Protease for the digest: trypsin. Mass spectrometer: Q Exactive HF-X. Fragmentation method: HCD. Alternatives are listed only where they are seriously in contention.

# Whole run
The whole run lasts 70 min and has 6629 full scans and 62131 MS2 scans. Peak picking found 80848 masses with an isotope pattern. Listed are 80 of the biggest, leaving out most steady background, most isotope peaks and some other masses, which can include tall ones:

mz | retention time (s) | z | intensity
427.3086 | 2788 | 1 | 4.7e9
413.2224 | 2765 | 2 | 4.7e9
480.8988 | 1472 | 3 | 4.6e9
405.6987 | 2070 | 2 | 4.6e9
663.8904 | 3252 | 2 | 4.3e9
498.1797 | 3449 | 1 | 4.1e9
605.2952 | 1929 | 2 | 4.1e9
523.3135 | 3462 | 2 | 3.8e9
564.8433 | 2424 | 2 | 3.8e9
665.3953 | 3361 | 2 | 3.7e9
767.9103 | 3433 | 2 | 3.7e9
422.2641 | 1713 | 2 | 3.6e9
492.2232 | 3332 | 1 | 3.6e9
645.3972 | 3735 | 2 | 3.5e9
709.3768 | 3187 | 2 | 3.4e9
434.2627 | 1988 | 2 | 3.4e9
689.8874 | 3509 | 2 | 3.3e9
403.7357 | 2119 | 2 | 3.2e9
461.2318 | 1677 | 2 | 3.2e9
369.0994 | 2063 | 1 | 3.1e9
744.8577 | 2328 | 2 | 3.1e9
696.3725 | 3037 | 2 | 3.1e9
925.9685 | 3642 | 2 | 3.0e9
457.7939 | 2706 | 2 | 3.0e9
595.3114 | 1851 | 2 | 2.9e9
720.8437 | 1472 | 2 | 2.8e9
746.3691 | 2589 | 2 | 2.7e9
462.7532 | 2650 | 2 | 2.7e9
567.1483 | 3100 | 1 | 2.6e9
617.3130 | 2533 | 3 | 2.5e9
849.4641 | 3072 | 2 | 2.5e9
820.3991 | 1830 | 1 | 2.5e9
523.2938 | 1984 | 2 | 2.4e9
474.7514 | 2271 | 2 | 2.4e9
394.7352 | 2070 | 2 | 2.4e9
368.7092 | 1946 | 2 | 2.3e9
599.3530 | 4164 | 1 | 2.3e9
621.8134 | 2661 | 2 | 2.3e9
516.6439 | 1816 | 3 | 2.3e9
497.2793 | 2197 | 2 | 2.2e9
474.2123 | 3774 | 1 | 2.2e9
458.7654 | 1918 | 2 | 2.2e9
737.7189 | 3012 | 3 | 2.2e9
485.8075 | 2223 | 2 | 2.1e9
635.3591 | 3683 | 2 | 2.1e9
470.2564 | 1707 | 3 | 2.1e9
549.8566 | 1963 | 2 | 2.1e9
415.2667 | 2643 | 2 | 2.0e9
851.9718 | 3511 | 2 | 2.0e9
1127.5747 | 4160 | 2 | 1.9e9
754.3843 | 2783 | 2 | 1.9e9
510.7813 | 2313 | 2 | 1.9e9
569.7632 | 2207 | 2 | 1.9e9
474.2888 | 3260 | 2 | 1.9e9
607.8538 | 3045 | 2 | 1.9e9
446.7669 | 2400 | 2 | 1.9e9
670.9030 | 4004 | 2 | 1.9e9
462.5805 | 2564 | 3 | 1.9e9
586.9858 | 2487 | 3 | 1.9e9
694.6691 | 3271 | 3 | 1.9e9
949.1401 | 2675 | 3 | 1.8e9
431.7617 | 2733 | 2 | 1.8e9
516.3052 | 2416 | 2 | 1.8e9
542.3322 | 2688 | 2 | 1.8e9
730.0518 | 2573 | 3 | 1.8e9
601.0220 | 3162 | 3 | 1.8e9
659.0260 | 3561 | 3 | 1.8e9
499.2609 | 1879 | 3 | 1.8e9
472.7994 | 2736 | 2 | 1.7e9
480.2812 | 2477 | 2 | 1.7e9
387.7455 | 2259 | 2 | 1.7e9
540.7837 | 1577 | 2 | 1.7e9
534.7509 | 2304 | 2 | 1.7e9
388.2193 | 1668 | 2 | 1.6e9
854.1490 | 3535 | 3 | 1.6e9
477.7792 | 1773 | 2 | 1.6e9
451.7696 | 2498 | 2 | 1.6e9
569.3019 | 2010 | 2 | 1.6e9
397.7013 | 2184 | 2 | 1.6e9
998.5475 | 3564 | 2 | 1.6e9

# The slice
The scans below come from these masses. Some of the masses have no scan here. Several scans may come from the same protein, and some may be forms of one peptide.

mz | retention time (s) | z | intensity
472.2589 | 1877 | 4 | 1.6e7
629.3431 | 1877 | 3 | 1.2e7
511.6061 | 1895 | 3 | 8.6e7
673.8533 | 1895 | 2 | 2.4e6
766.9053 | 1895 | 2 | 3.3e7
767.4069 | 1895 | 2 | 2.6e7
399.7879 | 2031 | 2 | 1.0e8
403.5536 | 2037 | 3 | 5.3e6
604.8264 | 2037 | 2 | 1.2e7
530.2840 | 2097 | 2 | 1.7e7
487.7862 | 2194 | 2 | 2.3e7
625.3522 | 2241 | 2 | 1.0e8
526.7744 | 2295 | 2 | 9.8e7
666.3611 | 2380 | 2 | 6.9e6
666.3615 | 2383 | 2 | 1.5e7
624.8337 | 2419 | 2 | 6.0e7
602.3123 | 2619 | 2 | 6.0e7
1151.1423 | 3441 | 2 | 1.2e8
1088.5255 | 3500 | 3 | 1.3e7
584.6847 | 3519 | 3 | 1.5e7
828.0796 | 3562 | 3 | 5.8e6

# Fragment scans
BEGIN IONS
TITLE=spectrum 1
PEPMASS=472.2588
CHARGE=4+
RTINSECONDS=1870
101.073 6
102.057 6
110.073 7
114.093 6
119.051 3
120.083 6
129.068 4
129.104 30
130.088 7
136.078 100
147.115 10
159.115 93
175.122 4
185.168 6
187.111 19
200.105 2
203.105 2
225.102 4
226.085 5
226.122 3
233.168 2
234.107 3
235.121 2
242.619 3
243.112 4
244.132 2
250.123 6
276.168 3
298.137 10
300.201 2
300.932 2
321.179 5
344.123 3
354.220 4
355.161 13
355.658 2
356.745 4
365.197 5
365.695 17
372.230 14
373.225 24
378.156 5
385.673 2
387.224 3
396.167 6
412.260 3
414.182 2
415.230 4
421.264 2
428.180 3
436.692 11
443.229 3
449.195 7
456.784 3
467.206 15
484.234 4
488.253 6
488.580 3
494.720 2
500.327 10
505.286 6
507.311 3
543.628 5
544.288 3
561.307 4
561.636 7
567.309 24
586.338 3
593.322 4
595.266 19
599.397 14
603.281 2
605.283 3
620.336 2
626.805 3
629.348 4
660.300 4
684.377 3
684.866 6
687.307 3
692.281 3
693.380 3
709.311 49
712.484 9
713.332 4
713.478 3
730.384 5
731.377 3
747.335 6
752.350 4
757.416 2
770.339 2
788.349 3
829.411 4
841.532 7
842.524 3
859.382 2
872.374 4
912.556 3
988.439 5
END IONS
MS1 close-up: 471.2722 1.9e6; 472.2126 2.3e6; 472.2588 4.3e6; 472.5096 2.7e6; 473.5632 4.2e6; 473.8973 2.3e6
Candidates:
  SVADKQEDTAEIVKGPAK, high
Annotated peaks: 159.115 [a2], 129.104 [y1-H2O], 567.309 [y16^3], 187.111 [b2], 372.230 [y4], 599.397 [y6], 147.115 [y1], 500.327 [y5], 712.484 [y7], 130.088 [y1-NH3], 841.532 [y8], 101.073 [Q immonium], 102.057 [E immonium], 684.866 [y13-NH3^2], 505.286 [y14^3], 543.628 [y15^3], 629.348 [y12^2], 354.220 [y4-H2O], 356.745 [y7^2], 684.377 [y13-H2O^2], 693.380 [y13^2], 443.229 [ADKQ internal], 226.122 [GPA internal], 507.311 [y10^2], 412.260 [y8-H2O^2], 456.784 [y9^2], 421.264 [y8^2], 300.201 [y6^2], 620.336 [y12-H2O^2]
Looks chimeric with: YGPHTLSGDDPTR (3+), giving 175.122 [y1], 276.168 [y2], 373.225 [y3], 488.253 [y4], 603.281 [y5], 660.300 [y6], 747.335 [y7]

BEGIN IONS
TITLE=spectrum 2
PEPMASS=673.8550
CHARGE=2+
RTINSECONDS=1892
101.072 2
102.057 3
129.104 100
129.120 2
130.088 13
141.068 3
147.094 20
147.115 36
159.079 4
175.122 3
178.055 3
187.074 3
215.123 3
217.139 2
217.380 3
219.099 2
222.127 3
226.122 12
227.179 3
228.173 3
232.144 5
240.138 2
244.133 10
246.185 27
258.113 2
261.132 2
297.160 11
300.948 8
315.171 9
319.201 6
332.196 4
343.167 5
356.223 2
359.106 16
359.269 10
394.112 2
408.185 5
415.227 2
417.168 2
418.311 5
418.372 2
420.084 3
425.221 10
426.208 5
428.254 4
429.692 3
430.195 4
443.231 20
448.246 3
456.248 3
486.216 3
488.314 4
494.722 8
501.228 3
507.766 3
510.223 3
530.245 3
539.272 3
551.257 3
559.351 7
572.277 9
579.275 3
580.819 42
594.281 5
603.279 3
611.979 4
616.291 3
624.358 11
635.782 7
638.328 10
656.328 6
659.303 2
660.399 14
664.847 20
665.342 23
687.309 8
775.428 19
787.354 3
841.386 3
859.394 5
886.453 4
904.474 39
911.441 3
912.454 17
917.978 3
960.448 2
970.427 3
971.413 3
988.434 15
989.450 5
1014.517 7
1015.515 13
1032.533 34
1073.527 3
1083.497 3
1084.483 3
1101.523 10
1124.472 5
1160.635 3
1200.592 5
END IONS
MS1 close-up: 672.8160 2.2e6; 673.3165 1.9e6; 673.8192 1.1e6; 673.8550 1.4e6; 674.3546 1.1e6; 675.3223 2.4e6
Candidates:
  ADKQEDTAEIVK, high
Annotated peaks: 129.104 [y1-H2O], 580.819 [y10^2], 904.474 [y8], 147.115 [y1], 1032.533 [y9], 246.185 [y2], 665.342 [parent-NH3^2], 664.847 [parent-H2O^2], 443.231 [b4], 775.428 [y7], 988.434 [b9], 660.399 [y6], 1015.515 [y9-NH3], 130.088 [y1-NH3], 297.160 [b3-H2O], 425.221 [b4-H2O], 638.328 [y11^2], 359.269 [y3], 1101.523 [b10], 244.133 [DK internal], 315.171 [b3], 572.277 [b5], 687.309 [b6], 494.722 [b9^2], 1014.517 [y9-H2O], 559.351 [y5], 426.208 [b4-NH3], 1200.592 [b11], 859.394 [b8], 886.453 [y8-H2O], 430.195 [b8^2], 488.314 [y4], 159.079 [a2], 228.173 [y2-H2O], 187.074 [b2], 1073.527 [a10], 1160.635 [y10], 971.413 [b9-NH3], 102.057 [E immonium], 970.427 [b9-H2O], 551.257 [b10^2], 507.766 [y9-H2O^2], 1083.497 [b10-H2O], 1084.483 [b10-NH3], 841.386 [b8-H2O], 101.072 [Q immonium], 417.168 [EDTA internal], 415.227 [TAEI internal], 258.113 [QE internal]

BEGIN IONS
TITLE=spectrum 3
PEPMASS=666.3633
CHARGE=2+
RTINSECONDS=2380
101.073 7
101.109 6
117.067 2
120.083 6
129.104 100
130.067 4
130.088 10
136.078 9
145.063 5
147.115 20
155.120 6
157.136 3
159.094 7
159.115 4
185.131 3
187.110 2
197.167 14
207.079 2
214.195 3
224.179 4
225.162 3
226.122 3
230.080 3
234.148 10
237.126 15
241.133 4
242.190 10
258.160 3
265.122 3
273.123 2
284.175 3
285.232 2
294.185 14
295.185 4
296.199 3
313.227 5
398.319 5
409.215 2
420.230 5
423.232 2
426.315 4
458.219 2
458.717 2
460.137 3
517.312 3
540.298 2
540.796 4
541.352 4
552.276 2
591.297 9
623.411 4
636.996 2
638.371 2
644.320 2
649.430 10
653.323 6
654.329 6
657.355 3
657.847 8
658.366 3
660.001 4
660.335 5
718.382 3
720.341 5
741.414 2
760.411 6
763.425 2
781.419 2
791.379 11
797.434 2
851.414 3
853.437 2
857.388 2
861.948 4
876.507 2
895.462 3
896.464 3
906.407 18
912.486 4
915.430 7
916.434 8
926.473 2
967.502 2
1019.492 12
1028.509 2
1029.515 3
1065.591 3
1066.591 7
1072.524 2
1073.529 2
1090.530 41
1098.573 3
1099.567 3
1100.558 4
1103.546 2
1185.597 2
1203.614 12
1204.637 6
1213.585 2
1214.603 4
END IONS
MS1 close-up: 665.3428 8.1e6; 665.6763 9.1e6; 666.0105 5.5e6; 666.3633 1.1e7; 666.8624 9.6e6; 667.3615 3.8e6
Candidates:
  KIALDAEGNWSK, high
Annotated peaks: 129.104 [y1-H2O], 1090.530 [y10], 147.115 [y1], 906.407 [y8], 1203.614 [y11], 1019.492 [y9], 791.379 [y7], 242.190 [b2], 130.088 [y1-NH3], 234.148 [y2], 591.297 [y5], 657.847 [parent-NH3^2], 159.094 [W immonium], 101.109 [a1], 313.227 [b3], 398.319 [a4], 720.341 [y6], 420.230 [y3], 224.179 [b2-H2O], 912.486 [b9], 426.315 [b4], 214.195 [a2], 896.464 [b9-NH3+i], 225.162 [b2-NH3], 895.462 [b9-NH3], 1099.567 [b10+i], 657.355 [parent-H2O^2], 296.199 [b3-NH3], 1098.573 [b10], 285.232 [a3], 1185.597 [b11], 1073.529 [y10-H2O+i], 781.419 [b8-NH3], 1072.524 [y10-H2O]

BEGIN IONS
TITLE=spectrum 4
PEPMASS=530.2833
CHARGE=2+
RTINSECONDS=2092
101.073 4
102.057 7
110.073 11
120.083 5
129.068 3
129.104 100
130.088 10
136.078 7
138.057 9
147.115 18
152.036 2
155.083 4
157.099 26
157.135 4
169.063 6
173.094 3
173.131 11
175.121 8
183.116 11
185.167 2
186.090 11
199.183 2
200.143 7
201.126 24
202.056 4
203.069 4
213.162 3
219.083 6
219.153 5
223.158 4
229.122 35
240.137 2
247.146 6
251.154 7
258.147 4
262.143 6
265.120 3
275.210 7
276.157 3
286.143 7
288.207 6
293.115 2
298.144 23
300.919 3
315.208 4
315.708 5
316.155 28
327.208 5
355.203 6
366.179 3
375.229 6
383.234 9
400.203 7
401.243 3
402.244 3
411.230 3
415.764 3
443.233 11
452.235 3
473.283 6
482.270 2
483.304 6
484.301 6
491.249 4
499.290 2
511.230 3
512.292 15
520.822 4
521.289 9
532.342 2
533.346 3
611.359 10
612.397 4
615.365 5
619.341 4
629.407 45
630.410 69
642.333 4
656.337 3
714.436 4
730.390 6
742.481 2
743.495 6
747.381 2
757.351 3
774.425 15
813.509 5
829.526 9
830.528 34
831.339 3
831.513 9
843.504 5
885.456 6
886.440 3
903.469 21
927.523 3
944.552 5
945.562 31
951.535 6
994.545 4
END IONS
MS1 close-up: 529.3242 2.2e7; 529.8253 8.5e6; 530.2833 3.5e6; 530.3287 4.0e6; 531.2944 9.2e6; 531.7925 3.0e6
Candidates:
  GVEYVHIDK, high
Annotated peaks: 129.104 [a2], 157.099 [b2], 903.469 [y7], 147.115 [y1], 512.292 [y4], 774.425 [y6], 443.233 [y7-H2O^2], 110.073 [H immonium], 611.359 [y5], 130.088 [y1-NH3], 136.078 [Y immonium], 286.143 [b3], 102.057 [E immonium], 400.203 [YVH internal], 262.143 [y2], 375.229 [y3], 885.456 [y7-H2O], 258.147 [a3], 452.235 [y7^2], 886.440 [y7-NH3]
Looks chimeric with: IDSLPSGLKK (2+), giving 229.122 [b2], 275.210 [y2], 316.155 [b3], 629.407 [y6], 829.526 [y8], 944.552 [y9]

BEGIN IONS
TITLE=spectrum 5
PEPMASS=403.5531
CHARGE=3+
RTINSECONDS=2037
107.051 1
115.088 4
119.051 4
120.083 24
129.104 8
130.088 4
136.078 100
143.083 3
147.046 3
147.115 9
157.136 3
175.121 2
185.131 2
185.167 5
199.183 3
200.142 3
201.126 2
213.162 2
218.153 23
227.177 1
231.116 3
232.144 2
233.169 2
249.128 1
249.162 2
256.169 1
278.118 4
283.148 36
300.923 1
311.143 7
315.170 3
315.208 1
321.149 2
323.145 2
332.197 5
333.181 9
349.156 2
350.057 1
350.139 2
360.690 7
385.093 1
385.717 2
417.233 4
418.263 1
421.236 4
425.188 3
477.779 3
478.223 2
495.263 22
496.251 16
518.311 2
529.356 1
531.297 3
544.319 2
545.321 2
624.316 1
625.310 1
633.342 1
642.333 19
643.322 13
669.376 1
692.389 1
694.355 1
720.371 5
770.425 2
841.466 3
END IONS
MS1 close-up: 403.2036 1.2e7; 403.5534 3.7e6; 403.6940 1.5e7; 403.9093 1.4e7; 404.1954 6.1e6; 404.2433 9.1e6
Candidates:
  EFVISDSQKR, fairly high
Annotated peaks: 120.083 [F immonium], 360.690 [y6^2], 720.371 [y6], 417.233 [y7^2], 531.297 [y9-H2O^2], 175.121 [y1], 518.311 [y4], 633.342 [y5], 249.128 [a2]
Looks chimeric with: AAILATNHSLAK (3+), giving 143.083 [b2], 147.115 [y1], 218.153 [y2], 256.169 [b3], 669.376 [y6], 770.425 [y7], 841.466 [y8]

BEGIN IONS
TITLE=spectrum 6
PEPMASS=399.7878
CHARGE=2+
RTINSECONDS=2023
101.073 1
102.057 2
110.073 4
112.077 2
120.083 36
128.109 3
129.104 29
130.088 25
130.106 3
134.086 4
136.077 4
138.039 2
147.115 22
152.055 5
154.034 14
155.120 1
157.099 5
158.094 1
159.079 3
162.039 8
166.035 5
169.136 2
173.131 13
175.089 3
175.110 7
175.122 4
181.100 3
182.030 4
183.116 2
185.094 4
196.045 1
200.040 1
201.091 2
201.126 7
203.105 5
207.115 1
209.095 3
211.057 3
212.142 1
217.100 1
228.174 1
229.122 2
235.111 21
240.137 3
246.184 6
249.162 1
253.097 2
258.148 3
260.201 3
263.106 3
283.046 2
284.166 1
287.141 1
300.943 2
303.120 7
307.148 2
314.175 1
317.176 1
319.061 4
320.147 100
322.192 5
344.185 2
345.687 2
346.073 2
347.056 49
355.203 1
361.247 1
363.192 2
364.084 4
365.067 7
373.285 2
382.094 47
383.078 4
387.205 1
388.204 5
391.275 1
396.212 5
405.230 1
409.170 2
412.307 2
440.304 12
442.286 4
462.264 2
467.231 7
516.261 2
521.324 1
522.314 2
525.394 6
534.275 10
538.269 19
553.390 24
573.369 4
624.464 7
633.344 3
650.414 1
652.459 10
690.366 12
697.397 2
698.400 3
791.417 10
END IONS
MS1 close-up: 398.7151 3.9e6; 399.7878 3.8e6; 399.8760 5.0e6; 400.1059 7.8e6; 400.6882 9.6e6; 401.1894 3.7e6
Candidates:
  RLAVIVK, medium
Annotated peaks: 129.104 [y1-H2O], 130.088 [y1-NH3], 553.390 [b5], 147.115 [y1], 440.304 [b4], 652.459 [b6], 624.464 [a6], 525.394 [a5], 246.184 [y2], 130.106 [y1-H2O+i], 412.307 [a4], 228.174 [y2-H2O], 391.275 [parent-NH3^2], 212.142 [b4-NH3^2]

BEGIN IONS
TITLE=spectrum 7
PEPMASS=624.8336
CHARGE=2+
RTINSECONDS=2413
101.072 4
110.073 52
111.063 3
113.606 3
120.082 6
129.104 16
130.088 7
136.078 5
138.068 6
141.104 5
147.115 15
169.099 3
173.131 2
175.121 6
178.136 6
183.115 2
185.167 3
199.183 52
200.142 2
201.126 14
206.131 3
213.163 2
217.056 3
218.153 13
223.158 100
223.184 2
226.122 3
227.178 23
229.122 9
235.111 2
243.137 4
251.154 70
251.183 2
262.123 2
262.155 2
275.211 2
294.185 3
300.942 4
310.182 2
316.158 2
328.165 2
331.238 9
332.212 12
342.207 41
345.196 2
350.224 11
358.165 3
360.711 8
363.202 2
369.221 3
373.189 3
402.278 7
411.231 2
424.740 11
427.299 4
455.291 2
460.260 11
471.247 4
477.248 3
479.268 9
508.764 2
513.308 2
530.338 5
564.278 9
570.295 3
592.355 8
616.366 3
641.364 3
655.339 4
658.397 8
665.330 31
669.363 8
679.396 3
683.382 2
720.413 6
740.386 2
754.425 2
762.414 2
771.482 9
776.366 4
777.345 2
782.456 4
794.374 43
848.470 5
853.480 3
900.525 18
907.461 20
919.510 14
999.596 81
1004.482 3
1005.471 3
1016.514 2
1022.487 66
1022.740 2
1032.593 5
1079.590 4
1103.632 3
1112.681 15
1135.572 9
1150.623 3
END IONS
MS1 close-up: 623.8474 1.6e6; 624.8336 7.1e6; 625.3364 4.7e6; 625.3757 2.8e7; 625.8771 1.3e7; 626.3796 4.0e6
Candidates:
  ILDIETSNTSR, medium
  LLDIETSNTSR, very low
I/L variants: identical fragment masses.
Annotated peaks for the leading candidate: 1022.487 [y9], 199.183 [a2], 794.374 [y7], 342.207 [b3], 665.330 [y6], 227.178 [b2], 907.461 [y8], 564.278 [y5], 1135.572 [y10], 175.121 [y1], 776.366 [y7-H2O], 471.247 [LDIE internal], 427.299 [a4], 1004.482 [y9-H2O], 358.165 [DIE internal], 477.248 [y4], 345.196 [y3-H2O], 363.202 [y3], 455.291 [b4], 262.155 [y2], 777.345 [y7-NH3]
Looks chimeric with: HIVEIQQALAK (2+), giving 147.115 [y1], 218.153 [y2], 251.154 [b2], 331.238 [y3], 350.224 [b3], 402.278 [y4], 479.268 [b4], 530.338 [y5], 592.355 [b5], 658.397 [y6], 720.413 [b6], 771.482 [y7], 848.470 [b7], 900.525 [y8], 919.510 [b8], 999.596 [y9], 1032.593 [b9], 1103.632 [b10], 1112.681 [y10]

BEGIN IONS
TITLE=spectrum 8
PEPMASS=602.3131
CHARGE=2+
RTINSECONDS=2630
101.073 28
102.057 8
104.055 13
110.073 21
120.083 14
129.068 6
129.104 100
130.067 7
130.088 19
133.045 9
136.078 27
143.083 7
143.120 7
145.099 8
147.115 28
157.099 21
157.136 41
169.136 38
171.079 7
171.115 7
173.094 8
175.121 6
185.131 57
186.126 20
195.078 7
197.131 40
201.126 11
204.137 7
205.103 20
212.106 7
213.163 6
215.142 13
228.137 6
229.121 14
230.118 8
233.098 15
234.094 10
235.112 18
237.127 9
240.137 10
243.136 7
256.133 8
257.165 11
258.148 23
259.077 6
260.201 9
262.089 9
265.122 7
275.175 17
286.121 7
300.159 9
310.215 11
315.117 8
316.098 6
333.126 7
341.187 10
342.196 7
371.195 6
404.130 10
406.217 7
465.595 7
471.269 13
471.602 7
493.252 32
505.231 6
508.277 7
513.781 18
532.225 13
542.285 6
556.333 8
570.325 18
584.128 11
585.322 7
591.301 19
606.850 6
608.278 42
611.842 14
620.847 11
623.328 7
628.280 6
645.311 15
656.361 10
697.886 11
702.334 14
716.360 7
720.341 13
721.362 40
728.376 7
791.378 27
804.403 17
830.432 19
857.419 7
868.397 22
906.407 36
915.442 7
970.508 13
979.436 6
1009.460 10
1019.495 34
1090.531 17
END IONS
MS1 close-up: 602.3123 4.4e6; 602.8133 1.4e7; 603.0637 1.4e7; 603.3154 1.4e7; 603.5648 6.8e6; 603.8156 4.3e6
Compared with scan 3, this peptide measures about 128.10 Da lighter. Shared peaks include scan 3's y1, y5, y6, y7, y8, y9 and y10. Shifted by that mass: that scan's b3 to 185.131 (b2 here).
Candidates:
  IALDAEGNWSK, high
Annotated peaks: 129.104 [y1-H2O], 185.131 [b2], 157.136 [a2], 906.407 [y8], 1019.495 [y9], 147.115 [y1], 791.378 [y7], 591.301 [y5], 130.088 [y1-NH3], 1090.531 [y10], 702.334 [y6-H2O], 720.341 [y6], 102.057 [E immonium]
Looks chimeric with: KC[Carbamidomethyl]NELGKPVITATQM[Oxidation]LDSMQK (4+), giving 275.175 [y2], 406.217 [y3], 493.252 [y4], 532.225 [b4], 608.278 [y5], 645.311 [b5], 721.362 [y6], 830.432 [b7], 868.397 [y7]

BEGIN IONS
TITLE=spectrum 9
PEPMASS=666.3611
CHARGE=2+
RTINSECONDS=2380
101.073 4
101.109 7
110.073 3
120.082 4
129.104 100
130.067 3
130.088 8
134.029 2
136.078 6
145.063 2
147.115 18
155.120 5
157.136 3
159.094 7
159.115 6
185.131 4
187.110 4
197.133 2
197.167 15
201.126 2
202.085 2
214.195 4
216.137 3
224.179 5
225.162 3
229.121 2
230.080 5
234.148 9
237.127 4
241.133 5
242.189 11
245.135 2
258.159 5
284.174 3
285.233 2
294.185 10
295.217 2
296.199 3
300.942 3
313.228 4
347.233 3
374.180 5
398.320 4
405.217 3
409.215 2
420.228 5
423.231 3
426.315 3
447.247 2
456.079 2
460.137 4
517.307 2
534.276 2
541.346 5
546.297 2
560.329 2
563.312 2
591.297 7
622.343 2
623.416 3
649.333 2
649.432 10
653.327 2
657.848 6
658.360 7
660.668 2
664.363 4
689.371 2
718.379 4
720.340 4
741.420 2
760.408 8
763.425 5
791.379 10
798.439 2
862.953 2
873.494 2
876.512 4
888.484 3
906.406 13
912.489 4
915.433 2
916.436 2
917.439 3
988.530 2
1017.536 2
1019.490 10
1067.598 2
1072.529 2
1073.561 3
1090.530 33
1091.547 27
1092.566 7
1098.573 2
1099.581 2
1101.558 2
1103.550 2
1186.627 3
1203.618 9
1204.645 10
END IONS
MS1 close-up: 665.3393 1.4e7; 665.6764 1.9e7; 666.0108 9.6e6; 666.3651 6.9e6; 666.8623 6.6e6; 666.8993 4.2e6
The same precursor as scan 3 and at about the same time. Shared peaks include that scan's y3, y5, y6, y7, y8, y9, y10 and y11.
Candidates:
  KIALDAEGNWSK, high
Annotated peaks: 129.104 [y1-H2O], 1090.530 [y10], 147.115 [y1], 906.406 [y8], 242.189 [b2], 791.379 [y7], 1019.490 [y9], 1203.618 [y11], 234.148 [y2], 130.088 [y1-NH3], 591.297 [y5], 101.109 [a1], 159.094 [W immonium], 657.848 [parent-NH3^2], 420.228 [y3], 224.179 [b2-H2O], 541.346 [b5], 214.195 [a2], 398.320 [a4], 313.228 [b3], 720.340 [y6], 912.489 [b9], 426.315 [b4], 225.162 [b2-NH3], 296.199 [b3-NH3], 216.137 [y2-H2O], 1072.529 [y10-H2O], 295.217 [b3-H2O], 1099.581 [b10+i], 741.420 [b7], 285.233 [a3], 798.439 [b8], 1098.573 [b10], 534.276 [y4]
Looks chimeric with: NDDDIAELYHK (2+), giving 230.080 [b2], 284.174 [y2], 460.137 [b4], 560.329 [y4], 689.371 [y5], 760.408 [y6], 873.494 [y7], 1103.550 [y9]

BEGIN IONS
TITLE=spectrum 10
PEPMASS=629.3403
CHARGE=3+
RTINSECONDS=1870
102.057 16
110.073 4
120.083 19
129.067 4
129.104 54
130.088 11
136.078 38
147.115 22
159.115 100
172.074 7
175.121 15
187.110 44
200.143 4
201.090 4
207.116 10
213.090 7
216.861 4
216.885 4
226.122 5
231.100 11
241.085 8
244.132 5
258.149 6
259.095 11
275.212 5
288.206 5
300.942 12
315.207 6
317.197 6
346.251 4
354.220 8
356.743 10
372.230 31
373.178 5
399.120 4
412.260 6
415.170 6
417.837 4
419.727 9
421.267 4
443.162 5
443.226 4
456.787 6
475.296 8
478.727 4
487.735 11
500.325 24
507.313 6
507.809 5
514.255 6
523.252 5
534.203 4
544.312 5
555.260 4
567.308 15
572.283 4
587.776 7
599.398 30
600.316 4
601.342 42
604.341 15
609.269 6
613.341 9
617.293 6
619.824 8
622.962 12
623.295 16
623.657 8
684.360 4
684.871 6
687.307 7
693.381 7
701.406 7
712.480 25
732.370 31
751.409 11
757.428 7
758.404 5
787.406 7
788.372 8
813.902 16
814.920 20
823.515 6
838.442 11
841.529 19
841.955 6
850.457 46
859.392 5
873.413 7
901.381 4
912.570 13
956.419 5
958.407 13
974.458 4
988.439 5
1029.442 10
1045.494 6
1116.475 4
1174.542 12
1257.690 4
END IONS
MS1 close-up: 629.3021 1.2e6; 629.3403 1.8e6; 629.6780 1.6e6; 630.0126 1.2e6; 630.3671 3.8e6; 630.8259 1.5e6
The same neutral mass as scan 1, in a different charge state and at about the same time. Recurring here: that scan's y7, y7^2, y8, y8^2, y9^2, y10^2, y13^2 and y16^3.
Candidates:
  SVADKQEDTAEIVKGPAK, high
Annotated peaks: 159.115 [a2], 129.104 [y1-H2O], 850.457 [y16^2], 187.110 [b2], 372.230 [y4], 599.398 [y6], 712.480 [y7], 500.325 [y5], 147.115 [y1], 841.529 [y8], 102.057 [E immonium], 567.308 [y16^3], 912.570 [y9], 1174.542 [b11], 130.088 [y1-NH3], 487.735 [b9^2], 356.743 [y7^2], 354.220 [y4-H2O], 873.413 [b8], 757.428 [y14^2], 587.776 [b11^2], 693.381 [y13^2], 456.787 [y9^2], 315.207 [y3], 507.313 [y10^2], 841.955 [y16-NH3^2], 823.515 [y8-H2O], 412.260 [y8-H2O^2], 1045.494 [b10], 684.871 [y13-NH3^2], 258.149 [b3], 226.122 [GPA internal], 244.132 [DK internal], 523.252 [b10^2], 373.178 [b4], 421.267 [y8^2], 974.458 [b9], 200.143 [y2-H2O], 201.090 [AE internal], 478.727 [b9-H2O^2], 1257.690 [y12]
Looks chimeric with: EEYPREDGASFEEAKK (3+), giving 259.095 [b2], 275.212 [y2], 346.251 [y3], 475.296 [y4], 604.341 [y5], 751.409 [y6], 838.442 [y7]

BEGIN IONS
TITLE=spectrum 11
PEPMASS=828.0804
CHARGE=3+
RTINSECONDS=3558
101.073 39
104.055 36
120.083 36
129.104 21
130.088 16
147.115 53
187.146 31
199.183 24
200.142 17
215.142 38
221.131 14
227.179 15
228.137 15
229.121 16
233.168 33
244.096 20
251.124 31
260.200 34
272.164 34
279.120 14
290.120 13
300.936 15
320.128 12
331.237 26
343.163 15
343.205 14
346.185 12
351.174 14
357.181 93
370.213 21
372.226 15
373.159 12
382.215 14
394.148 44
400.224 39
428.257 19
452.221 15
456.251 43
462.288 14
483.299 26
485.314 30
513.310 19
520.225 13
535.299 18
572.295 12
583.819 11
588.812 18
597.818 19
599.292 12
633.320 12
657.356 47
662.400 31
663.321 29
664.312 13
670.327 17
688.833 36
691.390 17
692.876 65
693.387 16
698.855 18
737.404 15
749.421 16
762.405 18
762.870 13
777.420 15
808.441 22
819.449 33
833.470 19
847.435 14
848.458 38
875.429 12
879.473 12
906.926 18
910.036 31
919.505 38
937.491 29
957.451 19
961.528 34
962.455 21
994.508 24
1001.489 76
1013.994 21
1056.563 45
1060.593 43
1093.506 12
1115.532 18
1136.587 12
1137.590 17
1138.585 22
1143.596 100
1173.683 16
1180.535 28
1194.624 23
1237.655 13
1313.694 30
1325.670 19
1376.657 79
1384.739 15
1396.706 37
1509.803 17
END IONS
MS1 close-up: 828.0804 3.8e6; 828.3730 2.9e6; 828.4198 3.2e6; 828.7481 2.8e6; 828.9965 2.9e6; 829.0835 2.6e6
Candidates:
  LDQVITGMTFPVSMSWGNHSFK, high
Annotated peaks: 357.181 [b3], 1376.657 [y12], 147.115 [y1], 456.251 [b4], 101.073 [Q immonium], 688.833 [y12^2], 120.083 [F immonium], 104.055 [M immonium], 272.164 [ITG internal], 1180.535 [y10], 962.455 [y8], 1013.994 [y18^2], 129.104 [y1-H2O], 428.257 [a4], 957.451 [y17^2], 906.926 [y16^2], 130.088 [y1-NH3], 229.121 [b2], 290.120 [TGM internal], 1093.506 [y9], 875.429 [y7]

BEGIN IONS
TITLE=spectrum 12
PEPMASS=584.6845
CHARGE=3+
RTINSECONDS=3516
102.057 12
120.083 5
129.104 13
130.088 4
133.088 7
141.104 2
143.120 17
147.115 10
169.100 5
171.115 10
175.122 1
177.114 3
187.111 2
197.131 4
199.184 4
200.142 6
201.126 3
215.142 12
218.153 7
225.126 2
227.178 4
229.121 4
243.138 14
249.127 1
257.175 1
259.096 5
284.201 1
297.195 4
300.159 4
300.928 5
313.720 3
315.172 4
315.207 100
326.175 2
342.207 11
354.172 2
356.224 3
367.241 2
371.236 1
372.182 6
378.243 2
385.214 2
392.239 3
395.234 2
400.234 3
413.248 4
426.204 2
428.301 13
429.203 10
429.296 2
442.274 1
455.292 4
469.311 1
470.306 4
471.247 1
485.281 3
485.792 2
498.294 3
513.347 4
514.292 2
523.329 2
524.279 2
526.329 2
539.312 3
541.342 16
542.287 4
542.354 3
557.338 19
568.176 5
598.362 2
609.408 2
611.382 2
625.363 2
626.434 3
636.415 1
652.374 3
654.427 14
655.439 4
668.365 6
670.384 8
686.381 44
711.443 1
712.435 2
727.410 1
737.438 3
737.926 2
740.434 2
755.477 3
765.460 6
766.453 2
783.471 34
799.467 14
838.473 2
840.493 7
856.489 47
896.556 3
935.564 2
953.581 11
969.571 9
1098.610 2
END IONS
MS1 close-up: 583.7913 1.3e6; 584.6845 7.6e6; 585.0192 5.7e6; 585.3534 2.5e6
Candidates:
  AKDLLLEIGLEEIPAK, high
Annotated peaks: 315.207 [y3], 856.489 [y8], 686.381 [y6], 783.471 [b7], 557.338 [y5], 143.120 [IG-CO internal], 541.342 [b5], 243.138 [LE internal], 799.467 [y7], 654.427 [b6], 129.104 [y1-H2O], 215.142 [LE-CO internal], 102.057 [E immonium], 953.581 [b9], 342.207 [DLL internal], 171.115 [IG internal], 147.115 [y1], 429.203 [GLEE internal], 969.571 [y9], 218.153 [y2], 372.182 [LEE internal], 668.365 [y6-H2O], 200.142 [b2], 765.460 [b7-H2O], 259.096 [EE internal], 169.100 [PA internal], 229.121 [DL internal], 300.159 [EIG internal], 227.178 [LL internal], 297.195 [y3-H2O], 455.292 [DLLL internal], 315.172 [b3], 513.347 [a5], 130.088 [y1-NH3], 199.184 [LL-CO internal], 470.306 [KDLL internal], 413.248 [LEIG internal], 896.556 [b8], 755.477 [a7], 356.224 [LLE internal], 400.234 [y7^2], 626.434 [a6], 201.126 [y2-NH3], 392.239 [b7^2], 523.329 [b5-H2O], 838.473 [y8-H2O], 1098.610 [y10], 141.104 [PA-CO internal], 354.172 [LEE-H2O internal], 935.564 [b9-H2O], 598.362 [b11^2], 225.126 [LE-H2O internal], 284.201 [IGL internal], 469.311 [LLLE internal], 636.415 [b6-H2O]

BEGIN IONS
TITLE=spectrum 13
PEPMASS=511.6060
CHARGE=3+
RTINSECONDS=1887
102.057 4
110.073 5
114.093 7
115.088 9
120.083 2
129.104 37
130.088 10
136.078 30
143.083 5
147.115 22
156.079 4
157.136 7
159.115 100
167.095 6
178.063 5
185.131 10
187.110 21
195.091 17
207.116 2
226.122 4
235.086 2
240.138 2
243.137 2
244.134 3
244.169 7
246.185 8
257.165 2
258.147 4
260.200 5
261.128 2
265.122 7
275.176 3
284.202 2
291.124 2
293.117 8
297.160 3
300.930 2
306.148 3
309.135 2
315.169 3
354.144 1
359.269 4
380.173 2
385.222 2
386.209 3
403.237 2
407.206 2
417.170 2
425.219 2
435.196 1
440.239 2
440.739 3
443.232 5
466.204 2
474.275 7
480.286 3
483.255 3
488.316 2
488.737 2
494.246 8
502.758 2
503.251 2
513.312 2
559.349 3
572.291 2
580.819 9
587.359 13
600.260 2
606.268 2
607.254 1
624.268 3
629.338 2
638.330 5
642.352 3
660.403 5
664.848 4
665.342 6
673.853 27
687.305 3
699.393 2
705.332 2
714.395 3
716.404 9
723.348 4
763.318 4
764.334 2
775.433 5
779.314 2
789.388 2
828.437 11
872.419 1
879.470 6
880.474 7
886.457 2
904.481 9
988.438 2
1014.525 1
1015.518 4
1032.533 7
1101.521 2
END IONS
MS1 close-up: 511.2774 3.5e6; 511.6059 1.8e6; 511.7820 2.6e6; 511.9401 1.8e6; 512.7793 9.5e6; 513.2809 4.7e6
Compared with scan 2, the neutral mass is about 186.10 Da heavier. The two peak together, so the shorter may have broken off the longer in the ion source. Shared peaks include scan 2's y4, y5, y6, y7, y8, y9, y10^2 and y11^2. Shifted by that mass: that scan's b4 to 629.338 (b6 here).
Candidates:
  SVADKQEDTAEIVK, high
Annotated peaks: 159.115 [a2], 129.104 [y1-H2O], 673.853 [y12^2], 147.115 [y1], 187.110 [b2], 130.088 [y1-NH3], 904.481 [y8], 580.819 [y10^2], 246.185 [y2], 1032.533 [y9], 665.342 [y12-NH3^2], 660.403 [y6], 775.433 [y7], 443.232 [ADKQ internal], 638.330 [y11^2], 664.848 [y12-H2O^2], 1015.518 [y9-NH3], 359.269 [y3], 102.057 [E immonium], 258.147 [b3], 244.134 [DK internal], 315.169 [b6^2], 386.209 [KQE internal], 714.395 [y13-H2O^2], 483.255 [b5-H2O], 559.349 [y5], 240.138 [b3-H2O], 257.165 [KQ internal], 488.316 [y4], 629.338 [b6], 243.137 [EI internal], 417.170 [EDTA internal], 886.457 [y8-H2O], 1014.525 [y9-H2O]
Looks chimeric with: AAYELAQQK (2+), giving 143.083 [b2], 275.176 [y2], 306.148 [b3], 403.237 [y3], 435.196 [b4], 474.275 [y4], 587.359 [y5], 716.404 [y6], 879.470 [y7]

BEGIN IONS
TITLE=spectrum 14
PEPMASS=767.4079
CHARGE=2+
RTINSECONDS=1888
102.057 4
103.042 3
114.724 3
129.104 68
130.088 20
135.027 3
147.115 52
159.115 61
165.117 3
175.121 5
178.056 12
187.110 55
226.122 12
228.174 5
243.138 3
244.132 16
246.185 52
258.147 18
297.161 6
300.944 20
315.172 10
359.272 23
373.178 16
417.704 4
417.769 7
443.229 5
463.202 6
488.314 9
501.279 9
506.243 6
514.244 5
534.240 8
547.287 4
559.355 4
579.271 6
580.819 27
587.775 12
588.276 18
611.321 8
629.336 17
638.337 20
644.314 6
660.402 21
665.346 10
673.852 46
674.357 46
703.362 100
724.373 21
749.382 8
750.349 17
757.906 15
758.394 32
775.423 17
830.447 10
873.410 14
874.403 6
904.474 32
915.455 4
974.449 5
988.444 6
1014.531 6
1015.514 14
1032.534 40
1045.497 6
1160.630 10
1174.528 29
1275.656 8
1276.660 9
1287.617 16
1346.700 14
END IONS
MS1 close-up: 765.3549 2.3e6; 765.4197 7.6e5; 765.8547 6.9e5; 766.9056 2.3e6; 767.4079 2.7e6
Candidates:
  SVADKQEDTAEIVK as its M+1 isotope, high
Annotated peaks: 129.104 [y1-H2O], 159.115 [a2], 187.110 [b2], 246.185 [y2], 147.115 [y1], 674.357 [y12^2+i], 673.852 [y12^2], 1032.534 [y9], 758.394 [parent-NH3^2], 904.474 [y8], 1174.528 [b11], 580.819 [y10^2], 359.272 [y3], 660.402 [y6], 130.088 [y1-NH3], 638.337 [y11^2], 258.147 [b3], 588.276 [b11^2+i], 775.423 [y7], 629.336 [b6], 244.132 [DK internal], 373.178 [b4], 1287.617 [b12], 757.906 [parent-H2O^2], 1346.700 [y12], 873.410 [b8], 1015.514 [y9-NH3], 587.775 [b11^2], 665.346 [y12-NH3^2], 315.172 [ADK internal], 1160.630 [y10], 501.279 [b5], 488.314 [y4], 1276.660 [y11+i], 1275.656 [y11], 611.321 [b6-H2O], 1045.497 [b10], 644.314 [b12^2], 1014.531 [y9-H2O], 974.449 [b9], 514.244 [b10-H2O^2], 228.174 [y2-H2O], 443.229 [ADKQ internal], 559.355 [y5], 102.057 [E immonium], 243.138 [EI internal]

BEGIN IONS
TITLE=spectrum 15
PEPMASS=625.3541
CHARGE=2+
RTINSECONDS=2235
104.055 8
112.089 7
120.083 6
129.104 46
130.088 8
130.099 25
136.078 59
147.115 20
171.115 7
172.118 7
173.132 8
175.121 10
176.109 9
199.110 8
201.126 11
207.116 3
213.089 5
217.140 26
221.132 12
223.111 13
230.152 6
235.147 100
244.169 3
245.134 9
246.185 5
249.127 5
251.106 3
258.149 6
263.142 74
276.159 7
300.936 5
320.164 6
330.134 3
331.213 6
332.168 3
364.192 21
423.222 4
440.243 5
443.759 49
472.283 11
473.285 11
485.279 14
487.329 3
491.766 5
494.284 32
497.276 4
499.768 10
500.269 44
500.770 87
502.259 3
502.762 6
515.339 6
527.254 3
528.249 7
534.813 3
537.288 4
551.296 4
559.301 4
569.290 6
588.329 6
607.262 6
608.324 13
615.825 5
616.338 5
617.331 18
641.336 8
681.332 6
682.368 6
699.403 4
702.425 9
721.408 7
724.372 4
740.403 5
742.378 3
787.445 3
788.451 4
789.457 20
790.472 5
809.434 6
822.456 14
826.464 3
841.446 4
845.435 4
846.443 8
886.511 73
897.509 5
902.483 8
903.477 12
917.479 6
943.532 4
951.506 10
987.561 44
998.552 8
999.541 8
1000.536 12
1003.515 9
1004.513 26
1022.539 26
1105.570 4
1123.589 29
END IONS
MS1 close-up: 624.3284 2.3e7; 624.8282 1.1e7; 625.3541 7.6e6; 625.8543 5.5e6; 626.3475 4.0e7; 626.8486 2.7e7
Candidates:
  YVTPSSQQLVK, high
Annotated peaks: 235.147 [a2], 263.142 [b2], 886.511 [y8], 136.078 [Y immonium], 443.759 [y8^2], 129.104 [y1-H2O], 987.561 [y9], 494.284 [y9^2], 1004.513 [b9], 364.192 [b3], 147.115 [y1], 789.457 [y7], 485.279 [y9-H2O^2], 201.126 [VT internal], 702.425 [y6], 245.134 [b2-H2O], 199.110 [TP internal], 130.088 [y1-NH3], 173.132 [VT-CO internal], 641.336 [PSSQQL internal], 528.249 [PSSQQ internal], 171.115 [TP-CO internal], 246.185 [y2], 534.813 [y10-H2O^2], 487.329 [y4]

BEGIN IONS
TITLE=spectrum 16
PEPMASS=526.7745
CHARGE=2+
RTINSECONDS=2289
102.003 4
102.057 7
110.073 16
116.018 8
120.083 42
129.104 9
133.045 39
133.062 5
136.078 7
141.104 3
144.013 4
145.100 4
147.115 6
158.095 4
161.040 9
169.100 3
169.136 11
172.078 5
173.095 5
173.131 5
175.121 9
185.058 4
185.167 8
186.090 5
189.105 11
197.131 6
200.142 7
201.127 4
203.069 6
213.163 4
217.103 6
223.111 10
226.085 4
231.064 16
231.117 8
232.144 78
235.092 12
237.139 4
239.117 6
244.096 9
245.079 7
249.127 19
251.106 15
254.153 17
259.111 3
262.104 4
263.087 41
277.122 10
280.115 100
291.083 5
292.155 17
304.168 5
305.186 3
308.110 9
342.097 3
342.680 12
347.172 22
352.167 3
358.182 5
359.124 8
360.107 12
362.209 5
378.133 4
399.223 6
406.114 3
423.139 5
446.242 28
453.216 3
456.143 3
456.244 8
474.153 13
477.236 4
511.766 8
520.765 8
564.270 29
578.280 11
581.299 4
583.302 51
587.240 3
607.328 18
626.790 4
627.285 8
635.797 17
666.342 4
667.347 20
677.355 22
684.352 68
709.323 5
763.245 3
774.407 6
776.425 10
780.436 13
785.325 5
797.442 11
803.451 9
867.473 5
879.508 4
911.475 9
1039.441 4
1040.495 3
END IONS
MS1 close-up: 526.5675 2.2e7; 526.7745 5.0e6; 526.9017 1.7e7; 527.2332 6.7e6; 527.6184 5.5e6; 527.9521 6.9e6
Relative to scan 5, this peptide measures about 156.10 Da lighter. Shifted by that mass: that scan's y4 to 362.209 (y3 here), y5 to 477.236 (y4 here), y6 to 564.270 (y5 here).
Candidates:
  EFVISDSQK, fairly high
Annotated peaks: 120.083 [F immonium], 564.270 [y5], 677.355 [y6], 249.127 [a2], 776.425 [y7], 277.122 [b2], 129.104 [y1-H2O], 102.057 [a1], 147.115 [y1], 362.209 [y3], 358.182 [b3-H2O], 477.236 [y4], 259.111 [b2-H2O]
Looks chimeric with: C[Carbamidomethyl]FDDENITHVDGR (3+), giving 175.121 [y1], 232.144 [y2], 308.110 [b2], 347.172 [y3], 423.139 [b3], 446.242 [y4], 583.302 [y5], 684.352 [y6], 797.442 [y7]

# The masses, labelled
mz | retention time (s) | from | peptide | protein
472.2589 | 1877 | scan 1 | SVADKQEDTAEIVKGPAK | glyS
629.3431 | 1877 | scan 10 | SVADKQEDTAEIVKGPAK | glyS
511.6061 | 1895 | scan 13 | SVADKQEDTAEIVK | glyS
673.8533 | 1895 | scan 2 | ADKQEDTAEIVK | glyS
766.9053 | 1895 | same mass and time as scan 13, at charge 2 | SVADKQEDTAEIVK | glyS
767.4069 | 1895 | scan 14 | SVADKQEDTAEIVK as its M+1 isotope | glyS
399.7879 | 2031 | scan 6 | RLAVIVK (uncertain) | glyS, if the peptide is right
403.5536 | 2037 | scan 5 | EFVISDSQKR | glyS
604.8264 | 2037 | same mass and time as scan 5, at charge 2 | EFVISDSQKR | glyS
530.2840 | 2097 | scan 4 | GVEYVHIDK | glyS
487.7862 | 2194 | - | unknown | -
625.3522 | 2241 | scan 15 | YVTPSSQQLVK | glyS
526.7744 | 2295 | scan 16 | EFVISDSQK | glyS
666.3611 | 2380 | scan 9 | KIALDAEGNWSK | glyS
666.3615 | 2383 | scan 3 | KIALDAEGNWSK | glyS
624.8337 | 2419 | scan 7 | ILDIETSNTSR (I or L uncertain) | glyS
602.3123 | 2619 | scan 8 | IALDAEGNWSK | glyS
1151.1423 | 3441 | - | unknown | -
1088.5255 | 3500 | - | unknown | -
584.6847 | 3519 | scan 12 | AKDLLLEIGLEEIPAK | glyS
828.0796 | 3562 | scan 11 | LDQVITGMTFPVSMSWGNHSFK | glyS

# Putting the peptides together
- Scans 1, 2, 3, 4, 5, 7, 8, 9, 10, 11, 12, 13, 14, 15 and 16: 12 peptides of Glycine--tRNA ligase beta subunit (glyS, A0AAW9K0B3). These scans cover residues 2-28, 59-88, 111-119, 133-154, 175-185 and 209-218 of its 694 residues. Scan 6 may belong here too.